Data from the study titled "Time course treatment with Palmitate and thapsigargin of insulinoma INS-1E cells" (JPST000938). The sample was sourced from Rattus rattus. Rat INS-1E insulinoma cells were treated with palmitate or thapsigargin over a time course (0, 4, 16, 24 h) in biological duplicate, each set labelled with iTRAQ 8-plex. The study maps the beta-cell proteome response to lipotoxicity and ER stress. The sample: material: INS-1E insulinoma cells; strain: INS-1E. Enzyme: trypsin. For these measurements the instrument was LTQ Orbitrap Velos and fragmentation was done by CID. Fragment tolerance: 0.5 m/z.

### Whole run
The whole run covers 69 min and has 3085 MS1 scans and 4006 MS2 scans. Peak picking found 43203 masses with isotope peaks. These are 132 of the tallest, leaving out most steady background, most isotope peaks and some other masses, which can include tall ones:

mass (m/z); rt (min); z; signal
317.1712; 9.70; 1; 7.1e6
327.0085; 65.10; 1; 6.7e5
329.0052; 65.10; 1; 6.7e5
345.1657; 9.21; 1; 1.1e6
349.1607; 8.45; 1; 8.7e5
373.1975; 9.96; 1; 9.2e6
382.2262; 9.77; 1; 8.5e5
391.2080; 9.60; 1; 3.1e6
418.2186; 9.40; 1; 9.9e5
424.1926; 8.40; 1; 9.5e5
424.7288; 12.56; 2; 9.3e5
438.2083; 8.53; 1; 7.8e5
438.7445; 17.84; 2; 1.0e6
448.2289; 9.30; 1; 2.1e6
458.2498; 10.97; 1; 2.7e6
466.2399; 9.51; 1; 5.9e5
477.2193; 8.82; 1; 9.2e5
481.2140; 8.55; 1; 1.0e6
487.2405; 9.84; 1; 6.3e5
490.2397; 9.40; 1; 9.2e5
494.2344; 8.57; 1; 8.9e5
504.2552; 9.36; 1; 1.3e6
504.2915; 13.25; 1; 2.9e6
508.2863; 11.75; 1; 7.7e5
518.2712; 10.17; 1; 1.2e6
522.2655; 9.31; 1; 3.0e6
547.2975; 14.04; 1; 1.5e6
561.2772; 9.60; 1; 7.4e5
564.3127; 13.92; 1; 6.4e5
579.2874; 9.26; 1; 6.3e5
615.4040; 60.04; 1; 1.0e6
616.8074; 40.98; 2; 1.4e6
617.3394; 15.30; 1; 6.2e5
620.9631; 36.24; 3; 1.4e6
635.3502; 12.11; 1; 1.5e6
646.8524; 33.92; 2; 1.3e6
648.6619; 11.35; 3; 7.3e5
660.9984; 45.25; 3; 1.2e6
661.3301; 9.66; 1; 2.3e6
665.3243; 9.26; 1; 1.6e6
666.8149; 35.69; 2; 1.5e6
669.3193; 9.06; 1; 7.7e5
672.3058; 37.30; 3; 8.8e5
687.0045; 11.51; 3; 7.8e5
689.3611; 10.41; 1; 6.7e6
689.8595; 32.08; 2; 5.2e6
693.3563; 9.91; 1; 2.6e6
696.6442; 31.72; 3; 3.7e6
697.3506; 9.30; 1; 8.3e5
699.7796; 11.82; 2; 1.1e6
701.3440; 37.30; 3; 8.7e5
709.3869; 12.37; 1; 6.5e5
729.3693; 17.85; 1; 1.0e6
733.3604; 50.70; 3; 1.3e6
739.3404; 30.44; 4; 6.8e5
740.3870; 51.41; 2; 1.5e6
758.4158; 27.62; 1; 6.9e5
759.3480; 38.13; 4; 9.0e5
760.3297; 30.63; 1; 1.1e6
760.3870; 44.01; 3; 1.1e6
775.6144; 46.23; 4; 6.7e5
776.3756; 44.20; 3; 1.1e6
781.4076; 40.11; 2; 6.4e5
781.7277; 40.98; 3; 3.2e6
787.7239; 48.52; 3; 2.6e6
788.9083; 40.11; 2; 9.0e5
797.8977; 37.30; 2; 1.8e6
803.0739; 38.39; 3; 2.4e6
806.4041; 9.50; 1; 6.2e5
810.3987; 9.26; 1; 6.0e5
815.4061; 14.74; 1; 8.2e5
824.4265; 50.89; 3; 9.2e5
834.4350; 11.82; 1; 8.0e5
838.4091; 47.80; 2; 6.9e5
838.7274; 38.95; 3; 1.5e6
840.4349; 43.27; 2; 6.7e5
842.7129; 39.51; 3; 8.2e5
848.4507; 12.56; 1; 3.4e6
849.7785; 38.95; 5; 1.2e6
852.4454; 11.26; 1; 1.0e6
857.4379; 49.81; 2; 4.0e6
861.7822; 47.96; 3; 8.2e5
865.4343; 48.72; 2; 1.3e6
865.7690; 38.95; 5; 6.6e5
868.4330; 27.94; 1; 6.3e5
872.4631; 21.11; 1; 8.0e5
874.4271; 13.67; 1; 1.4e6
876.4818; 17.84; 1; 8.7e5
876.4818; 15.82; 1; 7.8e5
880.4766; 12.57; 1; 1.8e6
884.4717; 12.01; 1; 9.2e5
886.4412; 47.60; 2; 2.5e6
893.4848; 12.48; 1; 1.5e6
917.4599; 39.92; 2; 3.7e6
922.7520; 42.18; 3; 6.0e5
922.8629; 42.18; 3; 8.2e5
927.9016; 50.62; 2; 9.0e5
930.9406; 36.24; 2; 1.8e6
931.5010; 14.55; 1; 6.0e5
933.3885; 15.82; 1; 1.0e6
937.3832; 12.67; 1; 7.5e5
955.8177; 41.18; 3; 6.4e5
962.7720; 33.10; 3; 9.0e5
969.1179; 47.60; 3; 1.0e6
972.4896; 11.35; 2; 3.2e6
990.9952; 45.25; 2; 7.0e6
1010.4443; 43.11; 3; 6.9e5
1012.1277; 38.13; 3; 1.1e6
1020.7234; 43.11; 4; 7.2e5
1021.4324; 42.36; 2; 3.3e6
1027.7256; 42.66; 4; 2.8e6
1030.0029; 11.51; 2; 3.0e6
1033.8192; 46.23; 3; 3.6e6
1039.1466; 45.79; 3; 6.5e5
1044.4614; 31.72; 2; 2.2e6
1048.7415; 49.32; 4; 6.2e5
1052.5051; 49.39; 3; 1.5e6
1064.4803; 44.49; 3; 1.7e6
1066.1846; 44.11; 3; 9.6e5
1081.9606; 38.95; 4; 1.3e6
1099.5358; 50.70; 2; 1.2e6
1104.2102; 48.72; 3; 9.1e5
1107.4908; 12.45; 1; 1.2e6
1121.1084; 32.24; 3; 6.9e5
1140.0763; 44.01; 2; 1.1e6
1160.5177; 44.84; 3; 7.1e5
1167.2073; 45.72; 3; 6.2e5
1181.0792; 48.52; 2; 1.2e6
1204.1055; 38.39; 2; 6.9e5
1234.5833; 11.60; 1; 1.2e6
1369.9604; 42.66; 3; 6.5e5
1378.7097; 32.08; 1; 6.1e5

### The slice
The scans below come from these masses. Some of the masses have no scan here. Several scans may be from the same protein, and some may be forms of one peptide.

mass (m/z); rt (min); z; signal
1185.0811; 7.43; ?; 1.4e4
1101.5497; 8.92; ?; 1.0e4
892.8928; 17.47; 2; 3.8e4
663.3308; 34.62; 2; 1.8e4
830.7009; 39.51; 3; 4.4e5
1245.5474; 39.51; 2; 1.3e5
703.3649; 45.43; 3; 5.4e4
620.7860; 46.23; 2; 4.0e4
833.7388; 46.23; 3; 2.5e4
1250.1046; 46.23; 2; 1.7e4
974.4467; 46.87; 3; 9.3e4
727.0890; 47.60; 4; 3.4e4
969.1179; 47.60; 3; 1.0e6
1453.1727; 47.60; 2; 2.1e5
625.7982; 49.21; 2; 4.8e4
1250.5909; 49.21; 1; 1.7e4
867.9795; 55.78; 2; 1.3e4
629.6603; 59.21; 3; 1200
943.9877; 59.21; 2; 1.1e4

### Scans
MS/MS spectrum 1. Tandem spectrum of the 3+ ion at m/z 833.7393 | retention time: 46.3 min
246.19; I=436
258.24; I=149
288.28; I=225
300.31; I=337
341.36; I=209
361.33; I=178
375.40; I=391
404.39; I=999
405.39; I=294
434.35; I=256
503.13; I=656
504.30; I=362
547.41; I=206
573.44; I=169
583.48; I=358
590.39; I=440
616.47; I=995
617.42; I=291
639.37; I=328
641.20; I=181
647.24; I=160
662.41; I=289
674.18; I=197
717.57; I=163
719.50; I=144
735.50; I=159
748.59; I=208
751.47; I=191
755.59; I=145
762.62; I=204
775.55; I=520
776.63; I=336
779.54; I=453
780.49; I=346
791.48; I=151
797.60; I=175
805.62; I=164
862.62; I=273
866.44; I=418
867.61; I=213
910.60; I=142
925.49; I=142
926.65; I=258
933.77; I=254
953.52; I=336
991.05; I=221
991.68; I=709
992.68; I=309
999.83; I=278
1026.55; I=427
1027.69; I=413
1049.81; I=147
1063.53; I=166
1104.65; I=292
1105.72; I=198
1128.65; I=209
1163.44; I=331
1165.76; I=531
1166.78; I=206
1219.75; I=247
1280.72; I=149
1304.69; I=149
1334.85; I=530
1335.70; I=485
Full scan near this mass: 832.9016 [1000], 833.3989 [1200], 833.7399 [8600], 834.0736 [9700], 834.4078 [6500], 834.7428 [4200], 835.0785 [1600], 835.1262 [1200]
Peptide: (itraq8)-ELDLSELDDPDSSYLQEAR
Posterior probability: 99%
Not ruled out: none close
From: Death domain-associated protein 6 (Daxx, Q8VIB2, Rattus norvegicus)
Fragment annotation: 246.19: y2+, 375.40: y3+, 503.13: y4+, 616.47: y5+, 779.54: y6+, 866.44: y7+, 953.52: y8+, 1165.76: y10+, 583.48: y10++, 1280.72: y11+, 641.20: y11++, 434.35: b1+, 547.41: b2+, 662.41: b3+, 775.55: b4+, 862.62: b5+, 991.68: b6+, 1104.65: b7+, 1219.75: b8+, 1334.85: b9+, 1163.44: b18++, 910.60: y16-H2O++, 933.77: b14-H2O++, 617.42: y5+ isotope, 776.63: b4+ isotope, 867.61: y7+ isotope, 992.68: b6+ isotope, 1105.72: b7+ isotope, 1166.78: y10+ isotope, 1335.70: b9+ isotope

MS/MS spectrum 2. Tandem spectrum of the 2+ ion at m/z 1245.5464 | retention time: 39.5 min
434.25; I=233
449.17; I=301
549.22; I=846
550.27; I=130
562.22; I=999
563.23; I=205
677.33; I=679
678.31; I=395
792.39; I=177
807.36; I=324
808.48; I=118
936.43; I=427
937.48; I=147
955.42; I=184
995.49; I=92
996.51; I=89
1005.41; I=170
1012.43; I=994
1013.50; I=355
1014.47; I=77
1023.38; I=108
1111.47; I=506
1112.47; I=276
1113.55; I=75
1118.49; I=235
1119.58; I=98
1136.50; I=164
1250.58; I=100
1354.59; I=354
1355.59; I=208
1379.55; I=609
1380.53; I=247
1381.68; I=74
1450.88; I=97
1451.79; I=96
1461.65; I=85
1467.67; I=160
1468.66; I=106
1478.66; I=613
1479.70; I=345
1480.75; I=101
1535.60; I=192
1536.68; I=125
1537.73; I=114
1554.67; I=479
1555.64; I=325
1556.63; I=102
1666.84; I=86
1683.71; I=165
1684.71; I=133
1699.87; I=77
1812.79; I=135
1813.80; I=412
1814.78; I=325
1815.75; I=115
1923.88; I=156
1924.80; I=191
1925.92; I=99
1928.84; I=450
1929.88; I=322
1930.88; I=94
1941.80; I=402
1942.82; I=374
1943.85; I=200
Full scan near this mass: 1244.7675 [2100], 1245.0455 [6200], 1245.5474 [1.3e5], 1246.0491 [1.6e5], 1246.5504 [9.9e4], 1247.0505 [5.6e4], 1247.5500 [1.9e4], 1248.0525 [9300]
Peptide: (itraq8)-EDEEESLNEVGYDDIGGC(cam)R
Posterior probability: 99%
Not ruled out: none close
From: Transitional endoplasmic reticulum ATPase (Vcp, P46462, Rattus norvegicus)
Fragment annotation: 449.17: y4+, 562.22: y5+, 677.33: y6+, 792.39: y7+, 955.42: y8+, 1012.43: y9+, 1111.47: y10+, 1354.59: y12+, 1467.67: y13+, 1554.67: y14+, 1683.71: y15+, 1812.79: y16+, 1941.80: y17+, 434.25: b1+, 549.22: b2+, 807.36: b4+, 936.43: b5+, 1023.38: b6+, 1136.50: b7+, 1250.58: b8+, 1379.55: b9+, 1478.66: b10+, 1535.60: b11+, 1813.80: b13+, 1928.84: b14+, 1923.88: y17-H2O+, 1005.41: b6-H2O+, 1118.49: b7-H2O+, 1461.65: b10-NH3+, 995.49: a6+, 550.27: b2+ isotope, 563.23: y5+ isotope, 808.48: b4+ isotope, 937.48: b5+ isotope, 1013.50: y9+ isotope, 1112.47: y10+ isotope, 1119.58: b7-H2O+ isotope, 1355.59: y12+ isotope, 1380.53: b9+ isotope, 1468.66: y13+ isotope, 1479.70: b10+ isotope, 1555.64: y14+ isotope, 1684.71: y15+ isotope, 1814.78: b13+ isotope, 1929.88: b14+ isotope, 1942.82: y17+ isotope

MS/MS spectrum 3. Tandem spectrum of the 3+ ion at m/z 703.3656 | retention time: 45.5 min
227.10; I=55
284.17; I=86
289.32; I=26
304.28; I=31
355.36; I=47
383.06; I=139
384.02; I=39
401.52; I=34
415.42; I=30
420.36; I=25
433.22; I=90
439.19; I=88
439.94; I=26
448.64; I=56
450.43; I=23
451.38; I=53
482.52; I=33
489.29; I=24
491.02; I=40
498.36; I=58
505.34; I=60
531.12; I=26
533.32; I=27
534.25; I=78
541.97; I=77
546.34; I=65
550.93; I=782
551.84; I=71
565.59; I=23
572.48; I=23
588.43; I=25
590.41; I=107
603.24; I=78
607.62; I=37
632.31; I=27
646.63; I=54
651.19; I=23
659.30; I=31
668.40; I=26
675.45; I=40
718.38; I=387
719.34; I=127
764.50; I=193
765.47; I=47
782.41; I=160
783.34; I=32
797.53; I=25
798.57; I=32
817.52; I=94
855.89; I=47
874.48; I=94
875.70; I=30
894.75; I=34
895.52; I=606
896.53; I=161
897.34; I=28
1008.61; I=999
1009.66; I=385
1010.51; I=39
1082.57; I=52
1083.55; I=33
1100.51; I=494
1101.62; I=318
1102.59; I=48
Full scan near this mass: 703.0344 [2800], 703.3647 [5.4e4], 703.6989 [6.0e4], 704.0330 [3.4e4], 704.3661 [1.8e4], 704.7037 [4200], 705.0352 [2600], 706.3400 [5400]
Peptide: (itraq8)-DNFTLIPEGVN(deam)GIEER
Posterior probability: 99%
Not ruled out: none close
From: Dihydropyrimidinase-related protein 1 (Crmp1, Q62950, Rattus norvegicus)
Fragment annotation: 304.28: y2+, 433.22: y3+, 546.34: y4+, 718.38: y6+, 817.52: y7+, 874.48: y8+, 1100.51: y10+, 550.93: y10++, 420.36: b1+, 534.25: b2+, 782.41: b4+, 895.52: b5+, 1008.61: b6+, 1082.57: y10-H2O+, 764.50: b4-H2O+, 719.34: y6+ isotope, 783.34: b4+ isotope, 896.53: b5+ isotope, 1009.66: b6+ isotope, 1101.62: y10+ isotope

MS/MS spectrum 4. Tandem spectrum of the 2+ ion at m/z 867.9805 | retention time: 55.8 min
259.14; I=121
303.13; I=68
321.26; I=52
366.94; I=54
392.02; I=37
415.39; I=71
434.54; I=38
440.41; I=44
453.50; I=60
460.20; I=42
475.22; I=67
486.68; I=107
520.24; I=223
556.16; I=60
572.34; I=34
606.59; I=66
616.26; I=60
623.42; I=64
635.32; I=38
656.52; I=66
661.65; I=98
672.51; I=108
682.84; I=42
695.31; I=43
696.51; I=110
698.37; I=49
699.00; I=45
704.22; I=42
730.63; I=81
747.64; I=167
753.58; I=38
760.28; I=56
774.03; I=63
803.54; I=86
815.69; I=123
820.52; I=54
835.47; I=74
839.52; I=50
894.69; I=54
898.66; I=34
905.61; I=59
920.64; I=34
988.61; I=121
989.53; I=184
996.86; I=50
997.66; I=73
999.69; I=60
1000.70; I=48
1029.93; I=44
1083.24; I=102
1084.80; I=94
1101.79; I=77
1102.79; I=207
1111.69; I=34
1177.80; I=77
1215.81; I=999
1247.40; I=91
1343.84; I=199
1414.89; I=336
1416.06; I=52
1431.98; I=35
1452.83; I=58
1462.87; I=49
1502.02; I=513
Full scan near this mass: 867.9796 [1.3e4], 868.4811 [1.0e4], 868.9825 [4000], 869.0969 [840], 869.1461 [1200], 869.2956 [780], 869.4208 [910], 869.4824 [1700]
Peptide: (itraq8)-TDLLNQLIQASQS
Posterior probability: 99%
Not ruled out: none close
From: Receptor-interacting serine/threonine-protein kinase 1 (Ripk1, A6J7H3, Rattus norvegicus)
Fragment annotation: 321.26: y3+, 520.24: y5+, 988.61: y9+, 1101.79: y10+, 747.64: b4+, 989.53: b6+, 1102.79: b7+, 1215.81: b8+, 1343.84: b9+, 1414.89: b10+, 1502.02: b11+, 303.13: y3-H2O+, 1084.80: b7-H2O+, 606.59: a3+, 1416.06: b10+ isotope

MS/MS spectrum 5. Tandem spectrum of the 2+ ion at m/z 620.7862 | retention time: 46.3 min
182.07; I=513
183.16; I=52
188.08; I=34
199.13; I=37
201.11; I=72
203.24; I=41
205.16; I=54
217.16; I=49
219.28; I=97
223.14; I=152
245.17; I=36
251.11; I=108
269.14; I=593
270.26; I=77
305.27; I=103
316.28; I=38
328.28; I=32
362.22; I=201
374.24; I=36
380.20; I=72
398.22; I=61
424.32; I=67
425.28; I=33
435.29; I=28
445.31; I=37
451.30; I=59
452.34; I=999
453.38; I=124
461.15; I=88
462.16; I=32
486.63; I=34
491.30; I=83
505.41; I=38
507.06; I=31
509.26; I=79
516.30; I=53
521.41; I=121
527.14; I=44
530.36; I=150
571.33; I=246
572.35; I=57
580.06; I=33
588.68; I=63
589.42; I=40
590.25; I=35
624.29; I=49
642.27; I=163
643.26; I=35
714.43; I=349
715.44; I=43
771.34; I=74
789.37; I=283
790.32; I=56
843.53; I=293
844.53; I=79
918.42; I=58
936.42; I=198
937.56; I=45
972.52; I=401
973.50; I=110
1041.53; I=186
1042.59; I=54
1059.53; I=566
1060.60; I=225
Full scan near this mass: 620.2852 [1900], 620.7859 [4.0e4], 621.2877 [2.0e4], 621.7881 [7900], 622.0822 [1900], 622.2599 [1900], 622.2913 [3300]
Peptide: (itraq8)-FFDEESY
Posterior probability: 99%
Not ruled out: none close
From: Translocon-associated protein subunit delta (Ssr4, Q07984, Rattus norvegicus)
Fragment annotation: 182.07: y1+, 269.14: y2+, 398.22: y3+, 642.27: y5+, 789.37: y6+, 452.34: b1+, 714.43: b3+, 843.53: b4+, 972.52: b5+, 1059.53: b6+, 251.11: y2-H2O+, 380.20: y3-H2O+, 509.26: y4-H2O+, 624.29: y5-H2O+, 771.34: y6-H2O+, 1041.53: b6-H2O+, 424.32: a1+, 571.33: a2+, 453.38: b1+ isotope, 643.26: y5+ isotope, 715.44: b3+ isotope, 790.32: y6+ isotope, 844.53: b4+ isotope, 973.50: b5+ isotope, 1042.59: b6-H2O+ isotope, 1060.60: b6+ isotope

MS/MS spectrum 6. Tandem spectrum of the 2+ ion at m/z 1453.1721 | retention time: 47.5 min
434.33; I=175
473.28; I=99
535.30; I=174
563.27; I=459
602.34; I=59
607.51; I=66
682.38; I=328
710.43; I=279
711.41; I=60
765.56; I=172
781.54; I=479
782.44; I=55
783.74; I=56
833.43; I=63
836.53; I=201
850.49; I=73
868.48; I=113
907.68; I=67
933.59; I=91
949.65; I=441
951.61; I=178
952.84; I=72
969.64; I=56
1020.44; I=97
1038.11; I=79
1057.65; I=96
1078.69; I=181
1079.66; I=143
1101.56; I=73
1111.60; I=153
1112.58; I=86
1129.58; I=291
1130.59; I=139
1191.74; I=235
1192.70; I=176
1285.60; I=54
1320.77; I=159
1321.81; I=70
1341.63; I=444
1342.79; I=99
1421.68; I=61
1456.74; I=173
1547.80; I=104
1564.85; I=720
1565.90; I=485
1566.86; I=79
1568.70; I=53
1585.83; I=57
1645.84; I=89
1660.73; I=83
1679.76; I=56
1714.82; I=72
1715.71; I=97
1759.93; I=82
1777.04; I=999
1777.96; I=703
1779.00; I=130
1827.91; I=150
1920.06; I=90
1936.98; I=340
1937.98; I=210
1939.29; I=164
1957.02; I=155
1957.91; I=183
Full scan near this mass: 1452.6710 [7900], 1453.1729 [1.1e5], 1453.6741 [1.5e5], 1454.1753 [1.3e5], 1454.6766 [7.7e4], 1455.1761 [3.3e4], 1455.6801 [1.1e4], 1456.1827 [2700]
Peptide: (itraq8)-EEFASTC(cam)PDDEEIELAYEQVAR
Posterior probability: 99%
Not ruled out: none close
From: Chloride intracellular channel protein 1 (Clic1, Q6MG61, Rattus norvegicus)
Fragment annotation: 473.28: y4+, 602.34: y5+, 765.56: y6+, 836.53: y7+, 949.65: y8+, 1078.69: y9+, 1191.74: y10+, 1320.77: y11+, 1564.85: y13+, 1679.76: y14+, 1777.04: y15+, 1936.98: y16+, 434.33: b1+, 563.27: b2+, 710.43: b3+, 781.54: b4+, 868.48: b5+, 969.64: b6+, 1129.58: b7+, 1341.63: b9+, 1456.74: b10+, 1585.83: b11+, 1714.82: b12+, 1827.91: b13+, 1957.02: b14+, 1547.80: y13-NH3+, 1759.93: y15-NH3+, 850.49: b5-H2O+, 951.61: b6-H2O+, 1111.60: b7-H2O+, 1568.70: b11-NH3+, 535.30: a2+, 682.38: a3+, 1101.56: a7+, 711.41: b3+ isotope, 782.44: b4+ isotope, 1079.66: y9+ isotope, 1112.58: b7-H2O+ isotope, 1130.59: b7+ isotope, 1192.70: y10+ isotope, 1321.81: y11+ isotope, 1342.79: b9+ isotope, 1565.90: y13+ isotope, 1777.96: y15+ isotope, 1937.98: y16+ isotope, 1957.91: b14+ isotope

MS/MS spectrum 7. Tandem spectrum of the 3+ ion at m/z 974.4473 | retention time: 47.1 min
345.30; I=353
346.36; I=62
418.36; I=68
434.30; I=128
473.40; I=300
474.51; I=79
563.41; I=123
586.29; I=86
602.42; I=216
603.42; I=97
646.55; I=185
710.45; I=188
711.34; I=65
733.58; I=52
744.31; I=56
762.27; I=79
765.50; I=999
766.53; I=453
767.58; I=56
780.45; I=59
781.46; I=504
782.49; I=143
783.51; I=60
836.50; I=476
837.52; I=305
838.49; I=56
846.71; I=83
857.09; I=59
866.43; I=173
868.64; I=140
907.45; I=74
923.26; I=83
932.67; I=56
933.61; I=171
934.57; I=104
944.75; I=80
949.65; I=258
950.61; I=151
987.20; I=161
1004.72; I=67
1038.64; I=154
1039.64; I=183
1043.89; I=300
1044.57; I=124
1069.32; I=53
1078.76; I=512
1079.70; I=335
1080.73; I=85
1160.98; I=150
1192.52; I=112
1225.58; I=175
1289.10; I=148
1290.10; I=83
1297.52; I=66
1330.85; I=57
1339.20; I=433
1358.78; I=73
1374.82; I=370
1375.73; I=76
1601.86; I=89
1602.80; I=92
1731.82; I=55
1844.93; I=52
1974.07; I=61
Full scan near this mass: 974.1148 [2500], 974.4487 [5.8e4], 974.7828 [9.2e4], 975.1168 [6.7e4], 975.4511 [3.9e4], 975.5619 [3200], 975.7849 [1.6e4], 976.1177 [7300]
Against scan 6, this peptide measures about 15.99 Da heavier. Shared peaks include that scan's b4+, b5+, y4+, y5+, y6+, y7+, y8+ and y9+. Shifted by that mass: scan 6's b11+ to 1601.86.
Peptide: (itraq8)-EEFASTC(cam)P(ox)DDEEIELAYEQVAR
Posterior probability: 65%
Not ruled out: anything else (confidence 35%)
From: Chloride intracellular channel protein 1 (Clic1, Q6MG61, Rattus norvegicus), if the peptide is right
Fragment annotation: 345.30: y3+, 473.40: y4+, 602.42: y5+, 765.50: y6+, 836.50: y7+, 949.65: y8+, 1078.76: y9+, 434.30: b1+, 563.41: b2+, 710.45: b3+, 781.46: b4+, 868.64: b5+, 1601.86: b11+, 987.20: b14++, 1043.89: b15++, 1160.98: b17++, 1289.10: b19++, 932.67: y8-NH3+, 857.09: b12-H2O++, 474.51: y4+ isotope, 603.42: y5+ isotope, 711.34: b3+ isotope, 766.53: y6+ isotope, 782.49: b4+ isotope, 837.52: y7+ isotope, 950.61: y8+ isotope, 1079.70: y9+ isotope, 1602.80: b11+ isotope

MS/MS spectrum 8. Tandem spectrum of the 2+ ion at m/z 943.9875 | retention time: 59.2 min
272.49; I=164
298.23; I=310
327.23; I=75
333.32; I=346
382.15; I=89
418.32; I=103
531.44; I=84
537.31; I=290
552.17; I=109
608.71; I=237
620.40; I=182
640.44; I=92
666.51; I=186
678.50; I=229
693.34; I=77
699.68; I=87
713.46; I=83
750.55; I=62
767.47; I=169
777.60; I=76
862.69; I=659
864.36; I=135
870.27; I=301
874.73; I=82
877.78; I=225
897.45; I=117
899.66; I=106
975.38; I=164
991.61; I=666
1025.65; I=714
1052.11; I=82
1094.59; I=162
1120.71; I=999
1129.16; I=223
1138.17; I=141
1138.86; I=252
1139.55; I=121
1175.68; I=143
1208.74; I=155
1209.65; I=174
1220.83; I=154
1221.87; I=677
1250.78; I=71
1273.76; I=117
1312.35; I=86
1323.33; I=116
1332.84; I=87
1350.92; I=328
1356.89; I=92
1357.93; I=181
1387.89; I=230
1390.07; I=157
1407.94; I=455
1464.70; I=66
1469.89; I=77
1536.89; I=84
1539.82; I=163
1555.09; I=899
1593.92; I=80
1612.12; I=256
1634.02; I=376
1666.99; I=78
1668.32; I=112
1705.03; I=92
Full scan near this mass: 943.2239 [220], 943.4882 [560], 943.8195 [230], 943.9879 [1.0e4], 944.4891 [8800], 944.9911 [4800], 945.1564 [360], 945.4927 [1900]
Peptide: (itraq8)-LLFAIEETEGFGQE
Posterior probability: 99%
Not ruled out: none close
From: NEDD4-like E3 ubiquitin-protein ligase WWP1 (Wwp1, F7FIK1, Rattus norvegicus)
Fragment annotation: 333.32: y3+, 537.31: y5+, 666.51: y6+, 767.47: y7+, 1025.65: y9+, 1138.86: y10+, 1209.65: y11+, 1356.89: y12+, 1469.89: y13+, 418.32: b1+, 531.44: b2+, 678.50: b3+, 862.69: b5+, 991.61: b6+, 1120.71: b7+, 1221.87: b8+, 1350.92: b9+, 1407.94: b10+, 1555.09: b11+, 1612.12: b12+, 750.55: y7-NH3+, 1332.84: b9-H2O+, 1390.07: b10-H2O+, 1536.89: b11-H2O+, 1593.92: b12-H2O+

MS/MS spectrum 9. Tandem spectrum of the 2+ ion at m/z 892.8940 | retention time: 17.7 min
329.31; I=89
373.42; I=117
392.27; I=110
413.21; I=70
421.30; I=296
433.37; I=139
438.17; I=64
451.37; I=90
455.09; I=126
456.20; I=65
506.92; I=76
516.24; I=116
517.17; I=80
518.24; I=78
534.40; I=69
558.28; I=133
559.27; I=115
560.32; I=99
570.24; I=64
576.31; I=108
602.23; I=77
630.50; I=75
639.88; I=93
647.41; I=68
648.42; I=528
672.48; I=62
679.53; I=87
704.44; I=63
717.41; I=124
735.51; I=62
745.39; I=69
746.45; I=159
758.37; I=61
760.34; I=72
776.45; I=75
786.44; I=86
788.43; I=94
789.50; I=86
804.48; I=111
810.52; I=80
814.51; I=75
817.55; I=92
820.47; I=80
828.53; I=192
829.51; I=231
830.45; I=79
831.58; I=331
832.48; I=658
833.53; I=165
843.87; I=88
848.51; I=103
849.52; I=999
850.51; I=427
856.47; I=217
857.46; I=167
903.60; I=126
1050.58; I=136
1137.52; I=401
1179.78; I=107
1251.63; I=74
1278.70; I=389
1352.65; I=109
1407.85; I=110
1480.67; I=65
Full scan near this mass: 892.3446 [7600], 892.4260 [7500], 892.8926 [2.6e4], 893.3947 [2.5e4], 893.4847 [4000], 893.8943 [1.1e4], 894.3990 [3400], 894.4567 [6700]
Peptide: (itraq8)-QTNPSAM(ox)EVEEDD
Posterior probability: 98%
Not ruled out: none close
From: Transitional endoplasmic reticulum ATPase (Vcp, P46462, Rattus norvegicus)
Fragment annotation: 1137.52: y10+, 1251.63: y11+, 1352.65: y12+, 433.37: b1+, 534.40: b2+, 648.42: b3+, 745.39: b4+, 832.48: b5+, 903.60: b6+, 1050.58: b7+, 1278.70: b9+, 1407.85: b10+, 516.24: b2-H2O+, 630.50: b3-H2O+, 814.51: b5-H2O+, 804.48: a5+, 717.41: a4+ or y6-H2O+, 833.53: b5+ isotope

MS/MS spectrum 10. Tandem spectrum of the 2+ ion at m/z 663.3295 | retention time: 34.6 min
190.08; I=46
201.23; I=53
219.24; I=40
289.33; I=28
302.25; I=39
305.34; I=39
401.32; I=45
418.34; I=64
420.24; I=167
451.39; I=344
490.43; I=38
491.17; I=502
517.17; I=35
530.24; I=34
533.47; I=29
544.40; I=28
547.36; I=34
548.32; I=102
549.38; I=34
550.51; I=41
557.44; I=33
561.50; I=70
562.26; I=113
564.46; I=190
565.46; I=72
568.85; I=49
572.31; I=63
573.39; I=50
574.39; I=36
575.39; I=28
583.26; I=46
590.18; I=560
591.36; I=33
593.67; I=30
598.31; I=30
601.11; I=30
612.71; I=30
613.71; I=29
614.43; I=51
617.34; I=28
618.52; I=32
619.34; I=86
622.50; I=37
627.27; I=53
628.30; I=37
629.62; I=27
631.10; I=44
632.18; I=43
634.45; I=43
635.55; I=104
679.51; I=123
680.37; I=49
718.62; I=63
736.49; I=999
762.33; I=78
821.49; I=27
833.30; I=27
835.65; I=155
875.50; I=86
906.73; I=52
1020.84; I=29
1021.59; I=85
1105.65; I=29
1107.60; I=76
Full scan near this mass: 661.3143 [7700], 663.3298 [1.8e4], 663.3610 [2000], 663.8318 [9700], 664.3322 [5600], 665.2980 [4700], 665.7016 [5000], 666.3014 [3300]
Peptide: (ac)-M(ox)DDAVGDLK(itraq8)
Posterior probability: 98%
Not ruled out: none close
From: Pachytene checkpoint protein 2 homolog (Trip13, Q5XHZ9, Rattus norvegicus)
Fragment annotation: 451.39: y1+, 564.46: y2+, 679.51: y3+, 736.49: y4+, 835.65: y5+, 906.73: y6+, 1021.59: y7+, 190.08: b1+, 305.34: b2+, 420.24: b3+, 491.17: b4+, 590.18: b5+, 762.33: b7+, 875.50: b8+, 547.36: y2-NH3+, 718.62: y4-H2O+, 572.31: b5-H2O+, 562.26: a5+, 619.34: a6+, 565.46: y2+ isotope, 591.36: b5+ isotope, 680.37: y3+ isotope

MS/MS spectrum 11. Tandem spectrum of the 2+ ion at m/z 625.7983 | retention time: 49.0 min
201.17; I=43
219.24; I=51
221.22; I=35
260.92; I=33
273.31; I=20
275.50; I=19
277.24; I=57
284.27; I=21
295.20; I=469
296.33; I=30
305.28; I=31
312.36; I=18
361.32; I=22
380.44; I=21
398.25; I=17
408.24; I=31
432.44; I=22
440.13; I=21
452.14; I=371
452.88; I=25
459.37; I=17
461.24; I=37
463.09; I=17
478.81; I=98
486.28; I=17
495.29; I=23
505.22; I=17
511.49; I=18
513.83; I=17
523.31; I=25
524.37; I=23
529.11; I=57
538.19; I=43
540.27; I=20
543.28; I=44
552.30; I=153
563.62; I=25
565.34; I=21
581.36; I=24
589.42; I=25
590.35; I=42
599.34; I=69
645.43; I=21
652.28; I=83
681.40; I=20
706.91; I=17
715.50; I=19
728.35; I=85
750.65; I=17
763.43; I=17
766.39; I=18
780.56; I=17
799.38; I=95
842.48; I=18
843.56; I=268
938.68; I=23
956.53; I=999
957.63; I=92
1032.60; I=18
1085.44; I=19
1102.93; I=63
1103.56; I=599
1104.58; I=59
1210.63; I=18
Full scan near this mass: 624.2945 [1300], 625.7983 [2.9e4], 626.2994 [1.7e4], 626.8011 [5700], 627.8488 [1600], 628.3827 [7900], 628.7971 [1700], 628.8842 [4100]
Peptide: (itraq8)-M(ox)FEDLFE
Posterior probability: 95%
Not ruled out: none close
From: General transcription factor IIE subunit 1 (Gtf2e1, A6IR94, Rattus norvegicus)
Fragment annotation: 295.20: y2+, 408.24: y3+, 523.31: y4+, 652.28: y5+, 799.38: y6+, 452.14: b1+, 599.34: b2+, 728.35: b3+, 843.56: b4+, 956.53: b5+, 1103.56: b6+, 581.36: b2-H2O+, 957.63: b5+ isotope, 1104.58: b6+ isotope

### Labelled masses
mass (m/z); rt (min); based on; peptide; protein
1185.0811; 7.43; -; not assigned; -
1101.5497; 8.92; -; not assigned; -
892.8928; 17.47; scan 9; (itraq8)-QTNPSAM(ox)EVEEDD; Vcp
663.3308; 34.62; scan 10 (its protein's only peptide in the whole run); (ac)-M(ox)DDAVGDLK(itraq8); Trip13 (rests on one peptide)
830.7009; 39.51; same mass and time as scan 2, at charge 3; (itraq8)-EDEEESLNEVGYDDIGGC(cam)R; Vcp
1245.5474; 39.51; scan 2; (itraq8)-EDEEESLNEVGYDDIGGC(cam)R; Vcp
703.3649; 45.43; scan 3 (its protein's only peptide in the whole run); (itraq8)-DNFTLIPEGVN(deam)GIEER; Crmp1 (rests on one peptide)
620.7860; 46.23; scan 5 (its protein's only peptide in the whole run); (itraq8)-FFDEESY; Ssr4 (rests on one peptide)
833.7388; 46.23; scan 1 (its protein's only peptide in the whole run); (itraq8)-ELDLSELDDPDSSYLQEAR; Daxx (rests on one peptide)
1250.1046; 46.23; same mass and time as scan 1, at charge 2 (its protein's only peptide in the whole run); (itraq8)-ELDLSELDDPDSSYLQEAR; Daxx (rests on one peptide)
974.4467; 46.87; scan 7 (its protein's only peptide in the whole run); (itraq8)-EEFASTC(cam)P(ox)DDEEIELAYEQVAR (uncertain); Clic1, if the peptide is right (rests on one peptide)
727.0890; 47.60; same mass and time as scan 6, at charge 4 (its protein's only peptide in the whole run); (itraq8)-EEFASTC(cam)PDDEEIELAYEQVAR; Clic1 (rests on one peptide)
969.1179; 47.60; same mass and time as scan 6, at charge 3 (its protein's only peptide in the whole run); (itraq8)-EEFASTC(cam)PDDEEIELAYEQVAR; Clic1 (rests on one peptide)
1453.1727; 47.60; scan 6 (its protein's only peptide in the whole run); (itraq8)-EEFASTC(cam)PDDEEIELAYEQVAR; Clic1 (rests on one peptide)
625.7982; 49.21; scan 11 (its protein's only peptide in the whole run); (itraq8)-M(ox)FEDLFE; Gtf2e1 (rests on one peptide)
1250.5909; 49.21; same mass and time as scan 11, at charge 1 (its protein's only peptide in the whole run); (itraq8)-M(ox)FEDLFE; Gtf2e1 (rests on one peptide)
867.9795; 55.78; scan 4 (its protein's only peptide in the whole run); (itraq8)-TDLLNQLIQASQS; Ripk1 (rests on one peptide)
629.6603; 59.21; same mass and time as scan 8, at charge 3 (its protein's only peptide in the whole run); (itraq8)-LLFAIEETEGFGQE; Wwp1 (rests on one peptide)
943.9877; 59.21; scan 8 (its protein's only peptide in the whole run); (itraq8)-LLFAIEETEGFGQE; Wwp1 (rests on one peptide)

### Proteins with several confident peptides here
- Scans 2 and 9: 2 peptides of Transitional endoplasmic reticulum ATPase (Vcp, P46462, Rattus norvegicus). These scans cover residues 192-210 and 714-726 of its 806 residues.